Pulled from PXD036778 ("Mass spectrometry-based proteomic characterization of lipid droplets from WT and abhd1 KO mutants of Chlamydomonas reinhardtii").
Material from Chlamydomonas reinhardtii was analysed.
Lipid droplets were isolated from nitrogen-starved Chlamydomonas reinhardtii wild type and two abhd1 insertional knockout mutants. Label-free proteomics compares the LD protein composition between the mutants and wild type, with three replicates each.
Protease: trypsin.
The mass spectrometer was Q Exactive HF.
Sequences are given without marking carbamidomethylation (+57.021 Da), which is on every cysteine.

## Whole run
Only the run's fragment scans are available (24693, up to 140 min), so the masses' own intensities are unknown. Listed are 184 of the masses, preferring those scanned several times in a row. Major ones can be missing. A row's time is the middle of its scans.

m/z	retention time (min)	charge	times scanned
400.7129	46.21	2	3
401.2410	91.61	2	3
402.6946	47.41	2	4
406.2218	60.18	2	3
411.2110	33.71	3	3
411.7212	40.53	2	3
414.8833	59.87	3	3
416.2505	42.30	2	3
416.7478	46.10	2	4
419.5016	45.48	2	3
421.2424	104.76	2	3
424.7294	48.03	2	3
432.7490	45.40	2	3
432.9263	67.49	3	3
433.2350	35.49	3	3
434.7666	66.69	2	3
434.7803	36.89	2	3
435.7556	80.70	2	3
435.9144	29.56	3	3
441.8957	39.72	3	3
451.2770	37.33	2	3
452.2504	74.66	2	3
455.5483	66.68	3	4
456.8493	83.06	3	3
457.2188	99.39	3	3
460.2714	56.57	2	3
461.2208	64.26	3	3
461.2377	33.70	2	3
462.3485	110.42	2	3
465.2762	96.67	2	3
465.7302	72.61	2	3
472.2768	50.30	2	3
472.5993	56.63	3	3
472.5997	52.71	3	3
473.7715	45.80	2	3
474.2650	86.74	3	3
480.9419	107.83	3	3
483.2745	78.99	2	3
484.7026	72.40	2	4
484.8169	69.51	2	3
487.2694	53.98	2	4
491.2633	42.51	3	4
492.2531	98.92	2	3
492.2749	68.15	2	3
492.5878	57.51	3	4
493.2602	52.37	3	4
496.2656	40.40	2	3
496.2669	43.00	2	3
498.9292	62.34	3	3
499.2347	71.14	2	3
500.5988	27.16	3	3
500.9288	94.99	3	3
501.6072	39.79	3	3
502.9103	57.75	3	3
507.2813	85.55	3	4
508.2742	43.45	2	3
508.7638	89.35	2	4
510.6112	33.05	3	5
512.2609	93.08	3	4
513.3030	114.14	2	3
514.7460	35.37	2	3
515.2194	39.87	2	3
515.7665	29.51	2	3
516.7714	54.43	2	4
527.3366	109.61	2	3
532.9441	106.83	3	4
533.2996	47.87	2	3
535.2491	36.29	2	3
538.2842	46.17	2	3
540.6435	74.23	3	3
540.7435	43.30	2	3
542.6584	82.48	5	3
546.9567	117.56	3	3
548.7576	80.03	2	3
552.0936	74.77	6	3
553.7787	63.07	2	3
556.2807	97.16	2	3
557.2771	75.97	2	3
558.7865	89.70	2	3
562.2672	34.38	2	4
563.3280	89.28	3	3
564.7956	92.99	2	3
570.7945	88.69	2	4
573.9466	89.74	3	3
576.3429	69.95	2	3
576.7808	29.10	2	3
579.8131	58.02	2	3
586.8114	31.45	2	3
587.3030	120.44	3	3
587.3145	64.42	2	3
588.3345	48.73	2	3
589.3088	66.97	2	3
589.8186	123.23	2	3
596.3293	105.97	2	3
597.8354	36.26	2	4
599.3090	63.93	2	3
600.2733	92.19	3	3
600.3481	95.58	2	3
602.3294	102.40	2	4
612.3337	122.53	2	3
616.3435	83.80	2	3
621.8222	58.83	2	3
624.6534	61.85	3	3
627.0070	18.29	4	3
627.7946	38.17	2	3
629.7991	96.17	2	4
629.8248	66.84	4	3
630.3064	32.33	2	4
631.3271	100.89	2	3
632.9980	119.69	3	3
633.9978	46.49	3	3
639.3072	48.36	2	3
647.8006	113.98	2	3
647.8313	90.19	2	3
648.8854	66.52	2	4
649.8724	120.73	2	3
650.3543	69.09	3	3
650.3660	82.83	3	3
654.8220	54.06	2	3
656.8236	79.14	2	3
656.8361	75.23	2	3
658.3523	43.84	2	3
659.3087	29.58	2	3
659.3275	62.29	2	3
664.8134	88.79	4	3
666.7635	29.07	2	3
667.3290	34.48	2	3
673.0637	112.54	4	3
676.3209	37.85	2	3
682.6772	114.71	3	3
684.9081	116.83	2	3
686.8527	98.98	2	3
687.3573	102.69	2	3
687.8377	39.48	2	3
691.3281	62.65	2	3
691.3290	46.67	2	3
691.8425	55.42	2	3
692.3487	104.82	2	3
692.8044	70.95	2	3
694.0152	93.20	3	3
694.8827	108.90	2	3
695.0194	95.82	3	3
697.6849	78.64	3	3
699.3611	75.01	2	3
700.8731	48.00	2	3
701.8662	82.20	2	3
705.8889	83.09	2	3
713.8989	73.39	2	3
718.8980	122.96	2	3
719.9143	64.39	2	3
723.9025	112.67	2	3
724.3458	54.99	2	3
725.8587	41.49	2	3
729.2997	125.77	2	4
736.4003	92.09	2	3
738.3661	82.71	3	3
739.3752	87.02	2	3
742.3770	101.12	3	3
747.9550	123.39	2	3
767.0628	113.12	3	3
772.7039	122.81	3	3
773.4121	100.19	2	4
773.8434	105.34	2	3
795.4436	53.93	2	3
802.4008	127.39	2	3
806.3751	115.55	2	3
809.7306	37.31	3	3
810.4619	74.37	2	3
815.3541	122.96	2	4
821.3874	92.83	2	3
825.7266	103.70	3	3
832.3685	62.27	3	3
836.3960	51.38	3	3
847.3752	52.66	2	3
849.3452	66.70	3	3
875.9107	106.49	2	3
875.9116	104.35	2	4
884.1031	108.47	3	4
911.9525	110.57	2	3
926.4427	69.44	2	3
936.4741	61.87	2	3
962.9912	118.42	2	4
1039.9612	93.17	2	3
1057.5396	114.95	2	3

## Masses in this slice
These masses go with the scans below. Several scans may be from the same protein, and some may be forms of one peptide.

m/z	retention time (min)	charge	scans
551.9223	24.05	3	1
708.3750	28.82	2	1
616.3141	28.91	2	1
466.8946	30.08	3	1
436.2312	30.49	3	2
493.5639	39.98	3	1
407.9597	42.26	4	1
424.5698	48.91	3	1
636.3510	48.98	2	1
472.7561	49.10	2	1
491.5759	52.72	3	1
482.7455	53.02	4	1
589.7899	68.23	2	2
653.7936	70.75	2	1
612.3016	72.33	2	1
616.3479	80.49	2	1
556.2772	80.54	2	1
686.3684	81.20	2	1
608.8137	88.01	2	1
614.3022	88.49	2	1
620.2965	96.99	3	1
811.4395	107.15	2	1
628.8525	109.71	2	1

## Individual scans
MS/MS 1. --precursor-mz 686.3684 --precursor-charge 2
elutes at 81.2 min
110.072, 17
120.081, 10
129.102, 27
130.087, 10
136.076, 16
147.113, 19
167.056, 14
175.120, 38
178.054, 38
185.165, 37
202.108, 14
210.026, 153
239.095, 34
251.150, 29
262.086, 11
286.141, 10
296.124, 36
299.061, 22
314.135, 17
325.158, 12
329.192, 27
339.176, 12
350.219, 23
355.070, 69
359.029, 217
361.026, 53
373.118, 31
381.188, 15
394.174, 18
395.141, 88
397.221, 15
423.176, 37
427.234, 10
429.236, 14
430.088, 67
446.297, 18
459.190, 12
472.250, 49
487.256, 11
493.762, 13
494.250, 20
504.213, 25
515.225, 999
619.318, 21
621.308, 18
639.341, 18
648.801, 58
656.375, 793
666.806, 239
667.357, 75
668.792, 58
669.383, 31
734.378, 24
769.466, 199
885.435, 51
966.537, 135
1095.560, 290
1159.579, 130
Best match: VLENM(+15.99)LPAALER
Match probability: 90%
Source protein: CRAL-TRIO domain-containing protein (CHLRE_12g527050v5, A0A2K3D4I8)
Matched peaks:
175.120: y1
185.165: a2
504.213: internal-LENM(+15.99)
639.341: y6-17
656.375: y6
769.466: y7
966.537: y9-64
1159.579: y10

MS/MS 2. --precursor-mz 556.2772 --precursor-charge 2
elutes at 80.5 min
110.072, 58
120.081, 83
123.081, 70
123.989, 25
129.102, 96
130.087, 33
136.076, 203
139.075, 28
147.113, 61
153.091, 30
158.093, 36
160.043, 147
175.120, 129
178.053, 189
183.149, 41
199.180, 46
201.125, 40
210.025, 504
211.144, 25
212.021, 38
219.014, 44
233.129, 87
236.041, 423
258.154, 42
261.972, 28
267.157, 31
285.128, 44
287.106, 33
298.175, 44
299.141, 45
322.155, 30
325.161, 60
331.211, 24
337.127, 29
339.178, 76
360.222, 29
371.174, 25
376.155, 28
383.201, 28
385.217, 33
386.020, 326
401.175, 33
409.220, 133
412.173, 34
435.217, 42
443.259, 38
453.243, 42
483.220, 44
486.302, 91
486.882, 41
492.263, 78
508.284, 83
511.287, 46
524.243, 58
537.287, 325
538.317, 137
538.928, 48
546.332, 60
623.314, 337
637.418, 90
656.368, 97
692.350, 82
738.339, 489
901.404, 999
Best match: LPYDVDFSR
Match probability: 99%
Source protein: Phosphatidic acid phosphatase type 2/haloperoxidase domain-containing protein (CHLRE_03g150050v5, A0A2K3DVP1)
Matched peaks:
120.081: imm. F
136.076: imm. Y
158.093: y1-17
175.120: y1
183.149: a2
211.144: b2
409.220: y3
524.243: y4
623.314: y5
738.339: y6
901.404: y7

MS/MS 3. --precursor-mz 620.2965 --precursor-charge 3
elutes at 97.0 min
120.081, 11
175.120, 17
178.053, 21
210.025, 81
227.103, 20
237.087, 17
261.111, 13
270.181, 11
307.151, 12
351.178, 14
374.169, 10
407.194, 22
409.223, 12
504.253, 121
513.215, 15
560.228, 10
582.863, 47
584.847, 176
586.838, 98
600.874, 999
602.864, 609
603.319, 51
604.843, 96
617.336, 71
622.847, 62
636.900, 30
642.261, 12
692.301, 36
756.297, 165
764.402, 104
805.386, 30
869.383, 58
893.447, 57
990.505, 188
Best match: HM(+15.99)DIENIPEFLGGQSR
Match probability: 99%
Source protein: CRAL-TRIO domain-containing protein (CHLRE_12g527050v5, A0A2K3D4I8)
Matched peaks:
120.081: imm. F
175.120: y1
374.169: internal-PEF
504.253: y5
513.215: b4
617.336: y6
642.261: b5
692.301: b6-64
756.297: b6
764.402: y7
805.386: b7-64
869.383: b7
893.447: y8
990.505: y9

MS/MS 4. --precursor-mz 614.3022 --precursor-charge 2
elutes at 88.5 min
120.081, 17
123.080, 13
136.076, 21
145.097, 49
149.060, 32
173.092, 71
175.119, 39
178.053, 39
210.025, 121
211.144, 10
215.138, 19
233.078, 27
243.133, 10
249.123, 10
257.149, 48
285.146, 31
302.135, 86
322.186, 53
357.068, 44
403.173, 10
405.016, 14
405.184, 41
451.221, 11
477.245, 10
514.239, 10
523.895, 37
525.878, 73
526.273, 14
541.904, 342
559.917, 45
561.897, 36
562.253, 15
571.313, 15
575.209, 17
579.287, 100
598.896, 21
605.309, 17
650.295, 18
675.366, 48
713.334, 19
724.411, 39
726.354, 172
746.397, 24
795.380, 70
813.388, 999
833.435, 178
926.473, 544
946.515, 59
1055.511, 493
Best match: TAEISFQEFR
Match probability: 99%
Source protein: AAA+ ATPase domain-containing protein (CHLRE_01g019850v5, A0A2K3E613)
Matched peaks:
120.081: imm. F
145.097: a2
173.092: b2
175.119: y1
215.138: internal-EI-28
243.133: internal-EI
302.135: b3
322.186: y2
579.287: y4
726.354: y5
795.380: y6-18
813.388: y6
926.473: y7
1055.511: y8

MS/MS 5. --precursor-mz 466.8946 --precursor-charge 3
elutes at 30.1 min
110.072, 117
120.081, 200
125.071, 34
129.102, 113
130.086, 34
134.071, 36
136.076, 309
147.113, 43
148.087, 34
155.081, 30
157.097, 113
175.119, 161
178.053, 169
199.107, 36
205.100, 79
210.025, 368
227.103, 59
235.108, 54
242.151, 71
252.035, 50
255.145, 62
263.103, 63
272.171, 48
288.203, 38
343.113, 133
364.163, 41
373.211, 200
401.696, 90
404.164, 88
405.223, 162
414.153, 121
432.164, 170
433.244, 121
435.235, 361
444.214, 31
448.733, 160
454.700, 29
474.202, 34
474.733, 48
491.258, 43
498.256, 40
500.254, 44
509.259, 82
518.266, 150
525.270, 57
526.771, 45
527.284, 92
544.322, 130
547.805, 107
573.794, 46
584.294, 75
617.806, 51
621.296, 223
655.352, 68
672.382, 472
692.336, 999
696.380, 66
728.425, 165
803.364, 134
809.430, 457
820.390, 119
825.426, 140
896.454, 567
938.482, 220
Best match: FDTPEHQQQLR
Match probability: 99%
Source protein: Oxysterol binding protein (CHLRE_09g392750v5, A0A2K3DDE3)
Matched peaks:
110.072: imm. H
120.081: imm. F
175.119: y1
235.108: a2
263.103: b2
288.203: y2
364.163: internal-PEH
405.223: y6^2
509.259: y8-18^2
518.266: y8^2
544.322: y4
655.352: y5-17
672.382: y5
809.430: y6
938.482: y7

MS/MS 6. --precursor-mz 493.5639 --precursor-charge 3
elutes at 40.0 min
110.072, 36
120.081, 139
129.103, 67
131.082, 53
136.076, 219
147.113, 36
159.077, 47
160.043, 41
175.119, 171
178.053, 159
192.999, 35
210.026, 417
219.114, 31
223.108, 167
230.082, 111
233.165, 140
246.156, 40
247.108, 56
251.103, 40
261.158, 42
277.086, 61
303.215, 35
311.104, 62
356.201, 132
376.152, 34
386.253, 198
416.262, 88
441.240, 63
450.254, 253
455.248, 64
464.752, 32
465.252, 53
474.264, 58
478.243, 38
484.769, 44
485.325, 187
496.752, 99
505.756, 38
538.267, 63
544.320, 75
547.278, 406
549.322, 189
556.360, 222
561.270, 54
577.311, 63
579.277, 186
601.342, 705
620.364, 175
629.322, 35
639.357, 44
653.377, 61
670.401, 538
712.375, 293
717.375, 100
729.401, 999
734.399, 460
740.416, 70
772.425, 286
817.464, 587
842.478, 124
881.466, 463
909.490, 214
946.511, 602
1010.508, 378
Best match: ASYM(+15.99)EFNAVM(+15.99)KR
Match probability: 99%
Source protein: ELMO domain-containing protein (CHLRE_12g557252v5, A0A2K3D5R4)
Matched peaks:
120.081: imm. F
131.082: a2
136.076: imm. Y
159.077: b2
175.119: y1
303.215: y2
386.253: y3-64
441.240: y7^2
450.254: y3
496.752: y8-18^2
505.756: y8^2
547.278: y9-64^2
549.322: y4
556.360: y5-64
579.277: y9^2
620.364: y5
670.401: y6-64
717.375: y6-17
734.399: y6
817.464: y7-64
881.466: y7
946.511: y8-64
1010.508: y8

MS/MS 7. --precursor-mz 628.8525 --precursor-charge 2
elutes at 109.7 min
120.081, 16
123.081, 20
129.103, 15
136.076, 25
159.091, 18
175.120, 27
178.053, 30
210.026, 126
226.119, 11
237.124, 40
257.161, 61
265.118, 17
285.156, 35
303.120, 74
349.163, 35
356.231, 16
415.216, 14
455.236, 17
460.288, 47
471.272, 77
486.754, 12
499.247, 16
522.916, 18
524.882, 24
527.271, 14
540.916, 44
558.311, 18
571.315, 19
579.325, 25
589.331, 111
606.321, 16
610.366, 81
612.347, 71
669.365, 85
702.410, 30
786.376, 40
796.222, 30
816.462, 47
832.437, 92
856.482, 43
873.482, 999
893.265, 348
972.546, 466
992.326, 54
Best match: GGGLVGNIEALTR
Match probability: 99%
Source protein: Mce/MlaD domain-containing protein (CHLRE_16g694400v5, A0A2K3CSB1)
Matched peaks:
175.120: y1
257.161: a4
285.156: b4
415.216: internal-EALT
460.288: y4
571.315: y5-18
589.331: y5
702.410: y6
816.462: y7
873.482: y8
972.546: y9

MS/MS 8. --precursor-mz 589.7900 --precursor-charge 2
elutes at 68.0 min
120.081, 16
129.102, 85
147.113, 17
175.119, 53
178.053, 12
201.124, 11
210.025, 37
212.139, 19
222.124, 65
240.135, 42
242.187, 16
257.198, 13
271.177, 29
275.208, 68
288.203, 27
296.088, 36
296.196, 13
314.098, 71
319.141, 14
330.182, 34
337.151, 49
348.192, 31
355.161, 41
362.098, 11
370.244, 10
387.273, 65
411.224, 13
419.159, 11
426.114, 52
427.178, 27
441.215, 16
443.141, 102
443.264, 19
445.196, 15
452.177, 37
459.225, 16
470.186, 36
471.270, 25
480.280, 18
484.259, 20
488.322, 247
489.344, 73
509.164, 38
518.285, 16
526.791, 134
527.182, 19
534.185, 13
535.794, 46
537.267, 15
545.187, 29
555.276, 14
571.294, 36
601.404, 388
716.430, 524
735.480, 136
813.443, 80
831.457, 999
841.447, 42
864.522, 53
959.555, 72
Best match: unidentified

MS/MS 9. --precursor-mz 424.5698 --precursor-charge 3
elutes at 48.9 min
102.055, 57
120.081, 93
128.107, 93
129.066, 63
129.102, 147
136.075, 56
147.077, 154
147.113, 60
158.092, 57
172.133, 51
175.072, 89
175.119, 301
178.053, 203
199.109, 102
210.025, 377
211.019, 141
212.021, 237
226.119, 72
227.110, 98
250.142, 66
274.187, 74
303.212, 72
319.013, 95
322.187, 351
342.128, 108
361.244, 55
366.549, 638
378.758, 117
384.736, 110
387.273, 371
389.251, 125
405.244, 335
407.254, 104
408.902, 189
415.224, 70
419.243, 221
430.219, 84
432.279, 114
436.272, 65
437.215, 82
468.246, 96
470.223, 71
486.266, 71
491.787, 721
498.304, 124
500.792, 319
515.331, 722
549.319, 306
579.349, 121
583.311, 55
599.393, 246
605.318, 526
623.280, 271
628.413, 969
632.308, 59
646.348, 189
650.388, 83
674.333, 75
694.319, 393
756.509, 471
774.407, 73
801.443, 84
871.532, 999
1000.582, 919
Best match: SSPEDKLQLVR
Match probability: 99%
Source protein: Calcium-transporting ATPase (CHLRE_09g388850v5, A0A2K3DDM4)
Matched peaks:
102.055: imm. E
147.077: a2
158.092: y1-17
175.072: b2
175.119: y1
274.187: y2
342.128: internal-PED
366.549: y9^3
378.758: y6^2
387.273: y3
436.272: y7^2
470.223: internal-PEDK
491.787: y8-18^2
498.304: y4-17
500.792: y8^2
515.331: y4
549.319: y9^2
583.311: internal-PEDKL
628.413: y5
756.509: y6
871.532: y7
1000.582: y8

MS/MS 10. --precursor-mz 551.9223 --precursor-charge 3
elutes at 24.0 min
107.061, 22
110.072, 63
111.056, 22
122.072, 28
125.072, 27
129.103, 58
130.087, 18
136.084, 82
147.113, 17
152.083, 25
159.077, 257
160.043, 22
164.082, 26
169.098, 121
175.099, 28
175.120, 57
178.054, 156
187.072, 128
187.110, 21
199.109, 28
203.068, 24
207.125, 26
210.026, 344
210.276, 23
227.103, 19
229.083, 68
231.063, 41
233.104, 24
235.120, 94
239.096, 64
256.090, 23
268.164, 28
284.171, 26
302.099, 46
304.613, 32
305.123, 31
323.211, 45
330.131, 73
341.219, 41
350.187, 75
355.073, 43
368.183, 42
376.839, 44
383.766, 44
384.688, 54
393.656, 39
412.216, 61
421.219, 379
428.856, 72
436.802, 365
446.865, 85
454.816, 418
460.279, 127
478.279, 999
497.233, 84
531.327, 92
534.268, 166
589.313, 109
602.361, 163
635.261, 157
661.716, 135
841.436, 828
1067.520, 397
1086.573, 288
Best match: DADDVAPEPHEPPHK
Match probability: 99%
Source protein: ELMO domain-containing protein (CHLRE_12g557252v5, A0A2K3D5R4)
Matched peaks:
110.072: imm. H
129.103: y1-18
130.087: y1-17
147.113: y1
159.077: a2
169.098: internal-AP
187.072: b2
199.109: internal-PE-28
203.068: internal-DD-28
207.125: internal-PH-28
227.103: internal-PE
231.063: internal-DD
235.120: internal-PH
268.164: internal-VAP
284.171: y2
302.099: b3
330.131: internal-DDV
412.216: y7-18^2
421.219: y7^2
478.279: y4
534.268: y9^2
589.313: y5-18
841.436: y7
1067.520: y9

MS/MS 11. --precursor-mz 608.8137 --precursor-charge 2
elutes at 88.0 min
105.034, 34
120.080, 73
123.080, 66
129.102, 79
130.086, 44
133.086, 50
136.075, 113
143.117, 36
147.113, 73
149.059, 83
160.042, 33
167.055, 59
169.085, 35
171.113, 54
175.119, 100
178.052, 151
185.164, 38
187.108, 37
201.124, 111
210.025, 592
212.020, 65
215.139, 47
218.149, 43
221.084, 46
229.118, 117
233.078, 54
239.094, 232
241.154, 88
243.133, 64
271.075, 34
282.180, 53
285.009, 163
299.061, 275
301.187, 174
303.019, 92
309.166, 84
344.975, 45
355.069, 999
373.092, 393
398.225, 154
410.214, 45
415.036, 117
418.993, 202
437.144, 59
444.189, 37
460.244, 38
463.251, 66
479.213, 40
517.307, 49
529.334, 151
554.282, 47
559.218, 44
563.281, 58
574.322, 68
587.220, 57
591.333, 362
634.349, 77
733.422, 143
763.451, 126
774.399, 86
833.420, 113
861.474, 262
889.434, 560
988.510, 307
Best match: LDVDEQWLAK
Match probability: 99%
Source protein: a variant or close relative of MICOS complex subunit MIC60 (CHLRE_08g358950v5, A0A2K3DGB1)
Matched peaks:
129.102: y1-18
130.086: y1-17
147.113: y1
201.124: a2
218.149: y2
229.118: b2
517.307: y4
889.434: y7
988.510: y8

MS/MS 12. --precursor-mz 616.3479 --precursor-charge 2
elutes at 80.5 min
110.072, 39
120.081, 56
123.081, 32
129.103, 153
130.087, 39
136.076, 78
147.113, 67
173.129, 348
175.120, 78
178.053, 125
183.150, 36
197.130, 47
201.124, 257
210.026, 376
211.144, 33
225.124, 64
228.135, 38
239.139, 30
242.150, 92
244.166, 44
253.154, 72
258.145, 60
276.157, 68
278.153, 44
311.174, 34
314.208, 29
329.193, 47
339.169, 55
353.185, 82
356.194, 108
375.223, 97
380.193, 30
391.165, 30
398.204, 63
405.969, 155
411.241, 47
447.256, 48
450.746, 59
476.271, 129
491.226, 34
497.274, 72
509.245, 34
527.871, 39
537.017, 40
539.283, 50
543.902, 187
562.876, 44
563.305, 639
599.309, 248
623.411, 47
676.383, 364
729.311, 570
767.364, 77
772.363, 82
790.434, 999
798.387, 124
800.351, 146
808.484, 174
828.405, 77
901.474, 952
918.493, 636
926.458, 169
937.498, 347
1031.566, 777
Best match: SLLQNISTVEK
Match probability: 99%
Source protein: Uncharacterized protein (CHLRE_09g390282v5, A0A2K3DE33)
Matched peaks:
129.103: y1-18
130.087: y1-17
147.113: y1
173.129: a2
201.124: b2
228.135: internal-NI
242.150: internal-LQ
258.145: y2-18
276.157: y2
314.208: b3
356.194: internal-LQN
375.223: y3
450.746: y8-18^2
476.271: y4
539.283: b5-17
563.305: y5
676.383: y6
790.434: y7
901.474: y8-17
918.493: y8
1031.566: y9

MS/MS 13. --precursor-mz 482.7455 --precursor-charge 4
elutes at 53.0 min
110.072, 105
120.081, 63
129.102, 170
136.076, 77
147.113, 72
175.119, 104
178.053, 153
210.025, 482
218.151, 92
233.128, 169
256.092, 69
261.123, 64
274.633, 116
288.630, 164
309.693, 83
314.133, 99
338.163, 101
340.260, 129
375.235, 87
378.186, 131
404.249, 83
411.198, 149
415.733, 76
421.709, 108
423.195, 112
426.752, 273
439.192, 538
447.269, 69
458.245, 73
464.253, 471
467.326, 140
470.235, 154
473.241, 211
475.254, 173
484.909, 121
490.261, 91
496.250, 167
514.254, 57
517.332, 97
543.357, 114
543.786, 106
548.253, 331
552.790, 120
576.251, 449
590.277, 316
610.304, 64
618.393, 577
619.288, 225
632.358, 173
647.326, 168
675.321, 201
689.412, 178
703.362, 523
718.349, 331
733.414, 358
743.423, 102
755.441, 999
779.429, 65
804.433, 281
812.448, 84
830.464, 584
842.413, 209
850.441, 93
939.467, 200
Best match: VAERFDIASPSHQDSLR
Match probability: 99%
Source protein: ELMO domain-containing protein (CHLRE_12g557252v5, A0A2K3D5R4)
Matched peaks:
110.072: imm. H
120.081: imm. F
175.119: y1
375.235: y3
421.709: y7^2
470.235: y8^2
473.241: y4-17
490.261: y4
543.786: b10^2
610.304: y16^3
718.349: b6
842.413: y7
939.467: y8

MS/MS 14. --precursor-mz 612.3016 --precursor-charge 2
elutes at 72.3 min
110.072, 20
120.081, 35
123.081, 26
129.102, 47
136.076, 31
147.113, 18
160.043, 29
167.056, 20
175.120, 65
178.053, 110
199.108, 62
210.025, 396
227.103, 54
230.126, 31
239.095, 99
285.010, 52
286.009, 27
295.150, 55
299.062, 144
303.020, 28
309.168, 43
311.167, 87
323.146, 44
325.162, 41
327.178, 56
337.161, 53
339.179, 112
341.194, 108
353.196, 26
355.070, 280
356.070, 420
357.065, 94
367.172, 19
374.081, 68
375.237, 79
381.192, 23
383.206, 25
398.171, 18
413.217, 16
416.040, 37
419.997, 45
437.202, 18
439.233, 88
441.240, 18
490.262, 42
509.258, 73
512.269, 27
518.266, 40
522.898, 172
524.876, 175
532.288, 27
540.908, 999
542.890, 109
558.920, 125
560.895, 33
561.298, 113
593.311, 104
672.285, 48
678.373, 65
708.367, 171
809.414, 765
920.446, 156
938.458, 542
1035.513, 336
Best match: TSPETFADSLR
Match probability: 99%
Source protein: Uncharacterized protein (CHLRE_26g756747v5, A0A2K3CN32)
Matched peaks:
120.081: imm. F
175.120: y1
375.237: y3
490.262: y4
509.258: y9-18^2
518.266: y9^2
561.298: y5
708.367: y6
809.414: y7
920.446: y8-18
938.458: y8
1035.513: y9

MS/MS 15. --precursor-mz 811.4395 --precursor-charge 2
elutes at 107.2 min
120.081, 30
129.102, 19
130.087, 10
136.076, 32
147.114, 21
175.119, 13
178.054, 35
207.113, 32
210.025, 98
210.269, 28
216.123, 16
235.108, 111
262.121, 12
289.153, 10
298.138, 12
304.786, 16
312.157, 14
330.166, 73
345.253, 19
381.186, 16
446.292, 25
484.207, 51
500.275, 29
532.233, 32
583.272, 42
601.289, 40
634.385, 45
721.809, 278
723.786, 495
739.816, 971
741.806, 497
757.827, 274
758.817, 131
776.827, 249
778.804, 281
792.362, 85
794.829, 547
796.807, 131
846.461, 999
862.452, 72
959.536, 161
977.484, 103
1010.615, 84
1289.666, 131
Best match: YAVSELLPDSTTVVK
Match probability: 99%
Source protein: Proton pump-interactor 1 (CHLRE_03g194350v5, A0A2K3DYI3)
Matched peaks:
129.102: y1-18
130.087: y1-17
136.076: imm. Y
147.114: y1
207.113: a2
235.108: b2
312.157: internal-SEL-18
330.166: internal-SEL
345.253: y3
446.292: y4
532.233: b5-18
601.289: internal-PDSTTV
634.385: y6
846.461: y8
959.536: y9

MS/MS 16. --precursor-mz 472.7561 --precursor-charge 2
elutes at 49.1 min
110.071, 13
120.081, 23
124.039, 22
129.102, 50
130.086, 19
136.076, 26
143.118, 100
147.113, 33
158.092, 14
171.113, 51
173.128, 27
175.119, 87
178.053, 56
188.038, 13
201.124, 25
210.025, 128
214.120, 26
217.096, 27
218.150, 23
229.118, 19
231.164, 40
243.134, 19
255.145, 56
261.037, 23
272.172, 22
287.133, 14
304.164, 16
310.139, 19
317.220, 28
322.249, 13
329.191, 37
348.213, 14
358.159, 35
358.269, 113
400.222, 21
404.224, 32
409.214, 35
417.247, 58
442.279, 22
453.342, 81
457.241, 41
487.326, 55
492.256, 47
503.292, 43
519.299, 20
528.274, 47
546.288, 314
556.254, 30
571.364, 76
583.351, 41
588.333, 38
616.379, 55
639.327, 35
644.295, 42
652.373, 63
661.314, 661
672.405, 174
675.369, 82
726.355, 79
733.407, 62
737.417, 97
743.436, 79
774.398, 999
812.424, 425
Best match: AVIDEIER
Match probability: 99%
Source protein: 3-ketoacyl-CoA synthase (CHLRE_17g722150v5, A0A2K3CQF4)
Matched peaks:
143.118: a2
158.092: y1-17
171.113: b2
175.119: y1
201.124: internal-ID-28
229.118: internal-ID
243.134: internal-EI
287.133: y2-17
304.164: y2
358.159: internal-IDE
400.222: y3-17
417.247: y3
528.274: y4-18
546.288: y4
644.295: y5-17
661.314: y5
774.398: y6

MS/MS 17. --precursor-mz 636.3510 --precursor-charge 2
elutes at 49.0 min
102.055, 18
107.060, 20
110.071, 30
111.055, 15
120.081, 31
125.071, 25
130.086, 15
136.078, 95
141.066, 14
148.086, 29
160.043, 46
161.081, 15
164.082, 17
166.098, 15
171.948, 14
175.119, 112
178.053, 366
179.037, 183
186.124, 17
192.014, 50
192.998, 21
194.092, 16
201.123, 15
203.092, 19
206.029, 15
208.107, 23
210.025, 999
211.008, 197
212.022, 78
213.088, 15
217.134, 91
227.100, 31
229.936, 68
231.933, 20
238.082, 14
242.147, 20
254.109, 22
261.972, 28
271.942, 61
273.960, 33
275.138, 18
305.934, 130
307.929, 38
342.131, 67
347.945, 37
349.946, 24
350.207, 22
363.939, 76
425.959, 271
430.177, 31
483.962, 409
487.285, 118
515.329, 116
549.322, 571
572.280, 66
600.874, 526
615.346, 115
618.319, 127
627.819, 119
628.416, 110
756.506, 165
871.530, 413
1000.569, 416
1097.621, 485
Same neutral mass as scan 9, in a different charge state and at about the same time. The peaks in common include that scan's y1, y4, y5, y6, y7, y8 and y9^2.
Best match: SSPEDKLQLVR
Match probability: 99%
Source protein: Calcium-transporting ATPase (CHLRE_09g388850v5, A0A2K3DDM4)
Matched peaks:
102.055: imm. E
175.119: y1
254.109: b3-18
342.131: internal-PED
515.329: y4
549.322: y9^2
628.416: y5
756.506: y6
871.530: y7
1000.569: y8
1097.621: y9

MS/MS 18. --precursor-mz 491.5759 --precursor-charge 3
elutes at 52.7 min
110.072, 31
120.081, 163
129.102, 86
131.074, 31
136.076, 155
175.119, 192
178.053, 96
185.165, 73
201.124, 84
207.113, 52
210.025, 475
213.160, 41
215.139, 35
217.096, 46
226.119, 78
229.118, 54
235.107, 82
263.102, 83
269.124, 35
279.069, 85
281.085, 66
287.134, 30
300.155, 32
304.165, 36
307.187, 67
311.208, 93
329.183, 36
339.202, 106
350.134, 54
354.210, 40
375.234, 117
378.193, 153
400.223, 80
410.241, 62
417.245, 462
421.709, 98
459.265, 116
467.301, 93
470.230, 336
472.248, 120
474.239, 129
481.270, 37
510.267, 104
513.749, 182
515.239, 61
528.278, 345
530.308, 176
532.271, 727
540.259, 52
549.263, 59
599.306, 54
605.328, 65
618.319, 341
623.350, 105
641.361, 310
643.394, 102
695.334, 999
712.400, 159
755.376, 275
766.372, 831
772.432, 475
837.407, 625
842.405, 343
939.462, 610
Relative to scan 13, this peptide measures about 455.25 Da lighter. The peaks in common include that scan's y1, y3, y7, y7^2, y8 and y8^2. Moved by the same mass: scan 13's b6 to 263.102 (b2 here).
Best match: FDIASPSHQDSLR
Match probability: 99%
Source protein: ELMO domain-containing protein (CHLRE_12g557252v5, A0A2K3D5R4)
Matched peaks:
110.072: imm. H
120.081: imm. F
175.119: y1
235.107: a2
263.102: b2
300.155: internal-DIA
375.234: y3
378.193: y6^2
421.709: y7^2
470.230: y8^2
472.248: y4-18
513.749: y9^2
540.259: y10-18^2
549.263: y10^2
618.319: y5
755.376: y6
842.405: y7
939.462: y8

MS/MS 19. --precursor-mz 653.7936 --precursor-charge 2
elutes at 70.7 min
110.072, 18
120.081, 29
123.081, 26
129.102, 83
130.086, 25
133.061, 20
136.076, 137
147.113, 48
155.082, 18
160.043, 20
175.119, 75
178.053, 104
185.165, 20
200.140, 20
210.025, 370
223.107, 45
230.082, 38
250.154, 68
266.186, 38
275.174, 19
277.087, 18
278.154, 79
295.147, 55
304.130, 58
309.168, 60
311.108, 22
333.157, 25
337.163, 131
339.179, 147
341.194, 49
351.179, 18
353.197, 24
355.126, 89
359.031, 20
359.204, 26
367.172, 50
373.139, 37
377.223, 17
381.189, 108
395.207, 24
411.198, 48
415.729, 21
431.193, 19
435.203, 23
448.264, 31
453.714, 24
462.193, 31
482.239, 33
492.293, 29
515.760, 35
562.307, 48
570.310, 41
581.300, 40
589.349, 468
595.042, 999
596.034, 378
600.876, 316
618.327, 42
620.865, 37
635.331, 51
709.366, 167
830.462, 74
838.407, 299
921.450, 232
Relative to scan 6, the neutral mass is about 172.10 Da lighter. Shifted by that mass: scan 6's y3 to 278.154 (y2 here), y4 to 377.223 (y3 here), y5 to 448.264 (y4 here), y6 to 562.307 (y5 here), y7 to 709.366 (y6 here).
Best match: ASYM(+15.99)EFNAVMK
Match probability: 99%
Source protein: ELMO domain-containing protein (CHLRE_12g557252v5, A0A2K3D5R4)
Matched peaks:
120.081: imm. F
129.102: y1-18
130.086: y1-17
136.076: imm. Y
147.113: y1
278.154: y2
304.130: b3-18
377.223: y3
411.198: y7-17^2
448.264: y4
562.307: y5
709.366: y6
838.407: y7
921.450: y8-64

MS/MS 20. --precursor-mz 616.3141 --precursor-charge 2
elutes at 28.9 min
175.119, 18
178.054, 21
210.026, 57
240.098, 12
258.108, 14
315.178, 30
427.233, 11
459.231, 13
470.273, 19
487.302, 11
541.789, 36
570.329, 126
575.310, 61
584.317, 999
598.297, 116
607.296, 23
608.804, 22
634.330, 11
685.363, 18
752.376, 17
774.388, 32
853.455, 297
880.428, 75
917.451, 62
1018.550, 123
Best match: ASRPADM(+15.99)AQLR
Match probability: 85%
Source protein: ELMO domain-containing protein (CHLRE_12g557252v5, A0A2K3D5R4)
Matched peaks:
175.119: y1
315.178: b3
427.233: y8-64^2
459.231: y8^2
470.273: y4-17
487.302: y4
584.317: prec-64^2
598.297: b6
634.330: y5
685.363: y6-64
752.376: b8-64
853.455: y8-64
880.428: b9-64
917.451: y8

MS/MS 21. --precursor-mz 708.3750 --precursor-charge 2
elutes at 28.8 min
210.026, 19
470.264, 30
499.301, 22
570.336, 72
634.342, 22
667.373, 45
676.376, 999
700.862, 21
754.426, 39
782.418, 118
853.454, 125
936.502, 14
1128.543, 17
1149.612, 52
Against scan 20, this peptide measures about 184.12 Da heavier. Recurring here: scan 20's y5. Moved by the same mass: scan 20's b3 to 499.301 (b5 here), b6 to 782.418 (b8 here).
Best match: ALASRPADM(+15.99)AQLR
Match probability: 90%
Source protein: ELMO domain-containing protein (CHLRE_12g557252v5, A0A2K3D5R4)
Matched peaks:
470.264: y4-17
499.301: b5
570.336: y5-64
634.342: y5
676.376: prec-64^2
754.426: a8
782.418: b8
853.454: y8-64
1128.543: b11

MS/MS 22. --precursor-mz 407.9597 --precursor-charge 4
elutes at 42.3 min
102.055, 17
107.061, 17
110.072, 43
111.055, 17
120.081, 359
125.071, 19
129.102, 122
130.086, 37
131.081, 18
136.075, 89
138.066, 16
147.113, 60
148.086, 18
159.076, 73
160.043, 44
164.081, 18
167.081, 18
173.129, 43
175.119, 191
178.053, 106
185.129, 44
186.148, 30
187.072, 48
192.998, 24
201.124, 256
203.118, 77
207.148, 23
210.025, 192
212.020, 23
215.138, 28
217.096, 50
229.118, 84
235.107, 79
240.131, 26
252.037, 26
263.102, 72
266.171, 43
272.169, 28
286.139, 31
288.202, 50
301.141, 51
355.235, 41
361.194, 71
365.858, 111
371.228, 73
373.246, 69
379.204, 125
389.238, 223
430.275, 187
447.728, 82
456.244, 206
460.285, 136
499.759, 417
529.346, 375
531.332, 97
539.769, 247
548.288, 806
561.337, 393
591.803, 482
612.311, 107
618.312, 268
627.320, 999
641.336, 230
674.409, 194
Compared with scan 18, the neutral mass is about 156.10 Da heavier. Recurring here: that scan's b2 and y1. Moved by the same mass, divided by the ion's charge: scan 18's y3 to 531.332 (y4 here), y6^2 to 456.244 (y7^2 here), y7^2 to 499.759 (y8^2 here), y8^2 to 548.288 (y9^2 here), y9^2 to 591.803 (y10^2 here).
Best match: FDIASPSHQDSLRR
Match probability: 99%
Source protein: ELMO domain-containing protein (CHLRE_12g557252v5, A0A2K3D5R4)
Matched peaks:
110.072: imm. H
120.081: imm. F
131.081: internal-AS-28
159.076: internal-AS
173.129: internal-SL-28
175.119: y1
185.129: internal-IA
201.124: internal-SL
229.118: internal-DI
235.107: a2
263.102: b2
266.171: y4^2
365.858: y9^3
379.204: y6-17^2
447.728: y7-17^2
456.244: y7^2
499.759: y8^2
531.332: y4
539.769: y9-17^2
548.288: y9^2
591.803: y10^2
618.312: y11-18^2
627.320: y11^2

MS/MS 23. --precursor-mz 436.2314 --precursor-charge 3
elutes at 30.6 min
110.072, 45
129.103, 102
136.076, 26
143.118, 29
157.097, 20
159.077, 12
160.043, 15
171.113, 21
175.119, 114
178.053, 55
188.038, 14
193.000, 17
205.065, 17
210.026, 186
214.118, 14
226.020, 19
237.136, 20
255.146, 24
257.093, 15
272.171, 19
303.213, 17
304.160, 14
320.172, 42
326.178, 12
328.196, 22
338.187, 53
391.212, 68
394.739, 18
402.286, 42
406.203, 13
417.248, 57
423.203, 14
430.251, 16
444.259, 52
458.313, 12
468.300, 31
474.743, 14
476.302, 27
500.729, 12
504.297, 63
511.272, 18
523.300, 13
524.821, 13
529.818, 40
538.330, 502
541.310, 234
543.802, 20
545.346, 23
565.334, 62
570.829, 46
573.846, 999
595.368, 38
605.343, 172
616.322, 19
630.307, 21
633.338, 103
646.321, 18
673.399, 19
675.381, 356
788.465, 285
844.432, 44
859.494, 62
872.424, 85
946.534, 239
Best match: GVGM(+15.99)SALTGDVKR
Match probability: 99%
Source protein: CRAL-TRIO domain-containing protein (CHLRE_12g527050v5, A0A2K3D4I8)
Matched peaks:
129.103: a2
157.097: b2
175.119: y1
214.118: b3
303.213: y2
338.187: y6^2
394.739: y7^2
402.286: y3
430.251: y8^2
616.322: y12-18^2
675.381: y6
788.465: y7
859.494: y8
946.534: y9
Probably mixed in: RAYLEQKLER, charge 3, m/z 435.91; its peaks: y2 304.160, b3 391.212, y3 417.248, b4 504.297, b5 633.338, y5 673.399

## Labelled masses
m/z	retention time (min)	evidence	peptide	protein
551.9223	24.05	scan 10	DADDVAPEPHEPPHK	ELMO domain-containing protein (A0A2K3D5R4)
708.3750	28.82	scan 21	ALASRPADM(+15.99)AQLR	ELMO domain-containing protein (A0A2K3D5R4)
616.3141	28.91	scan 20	ASRPADM(+15.99)AQLR	ELMO domain-containing protein (A0A2K3D5R4)
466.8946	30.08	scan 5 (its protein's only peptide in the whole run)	FDTPEHQQQLR	Oxysterol binding protein (A0A2K3DDE3) (rests on one peptide)
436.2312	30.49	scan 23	GVGM(+15.99)SALTGDVKR	CRAL-TRIO domain-containing protein (A0A2K3D4I8)
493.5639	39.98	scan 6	ASYM(+15.99)EFNAVM(+15.99)KR	ELMO domain-containing protein (A0A2K3D5R4)
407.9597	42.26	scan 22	FDIASPSHQDSLRR	ELMO domain-containing protein (A0A2K3D5R4)
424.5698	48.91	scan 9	SSPEDKLQLVR	Calcium-transporting ATPase (A0A2K3DDM4)
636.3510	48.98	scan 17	SSPEDKLQLVR	Calcium-transporting ATPase (A0A2K3DDM4)
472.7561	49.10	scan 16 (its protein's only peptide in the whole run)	AVIDEIER	3-ketoacyl-CoA synthase (A0A2K3CQF4) (rests on one peptide)
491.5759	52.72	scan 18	FDIASPSHQDSLR	ELMO domain-containing protein (A0A2K3D5R4)
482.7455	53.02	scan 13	VAERFDIASPSHQDSLR	ELMO domain-containing protein (A0A2K3D5R4)
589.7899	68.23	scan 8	no label	-
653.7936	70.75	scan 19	ASYM(+15.99)EFNAVMK	ELMO domain-containing protein (A0A2K3D5R4)
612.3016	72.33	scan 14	TSPETFADSLR	Uncharacterized protein (A0A2K3CN32)
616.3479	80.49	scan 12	SLLQNISTVEK	Uncharacterized protein (A0A2K3DE33)
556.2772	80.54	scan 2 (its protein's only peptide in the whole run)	LPYDVDFSR	Phosphatidic acid phosphatase type 2/haloperoxidase domain-containing protein (A0A2K3DVP1) (rests on one peptide)
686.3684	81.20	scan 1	VLENM(+15.99)LPAALER	CRAL-TRIO domain-containing protein (A0A2K3D4I8)
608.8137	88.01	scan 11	LDVDEQWLAK	a variant or close relative of MICOS complex subunit MIC60 (A0A2K3DGB1)
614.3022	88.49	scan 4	TAEISFQEFR	AAA+ ATPase domain-containing protein (A0A2K3E613)
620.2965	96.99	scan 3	HM(+15.99)DIENIPEFLGGQSR	CRAL-TRIO domain-containing protein (A0A2K3D4I8)
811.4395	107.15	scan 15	YAVSELLPDSTTVVK	Proton pump-interactor 1 (A0A2K3DYI3)
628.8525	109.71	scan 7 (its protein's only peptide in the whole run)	GGGLVGNIEALTR	Mce/MlaD domain-containing protein (A0A2K3CSB1) (rests on one peptide)

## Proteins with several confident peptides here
- Scans 1, 3 and 23: 3 peptides of CRAL-TRIO domain-containing protein (CHLRE_12g527050v5, A0A2K3D4I8). These scans cover residues 186-198, 260-275 and 395-406 of its 486 residues.
- Scans 6, 10, 13, 18, 19, 20, 21 and 22: 8 peptides of ELMO domain-containing protein (CHLRE_12g557252v5, A0A2K3D5R4). These scans cover residues 27-41, 118-135, 291-302 and 310-322 of its 336 residues.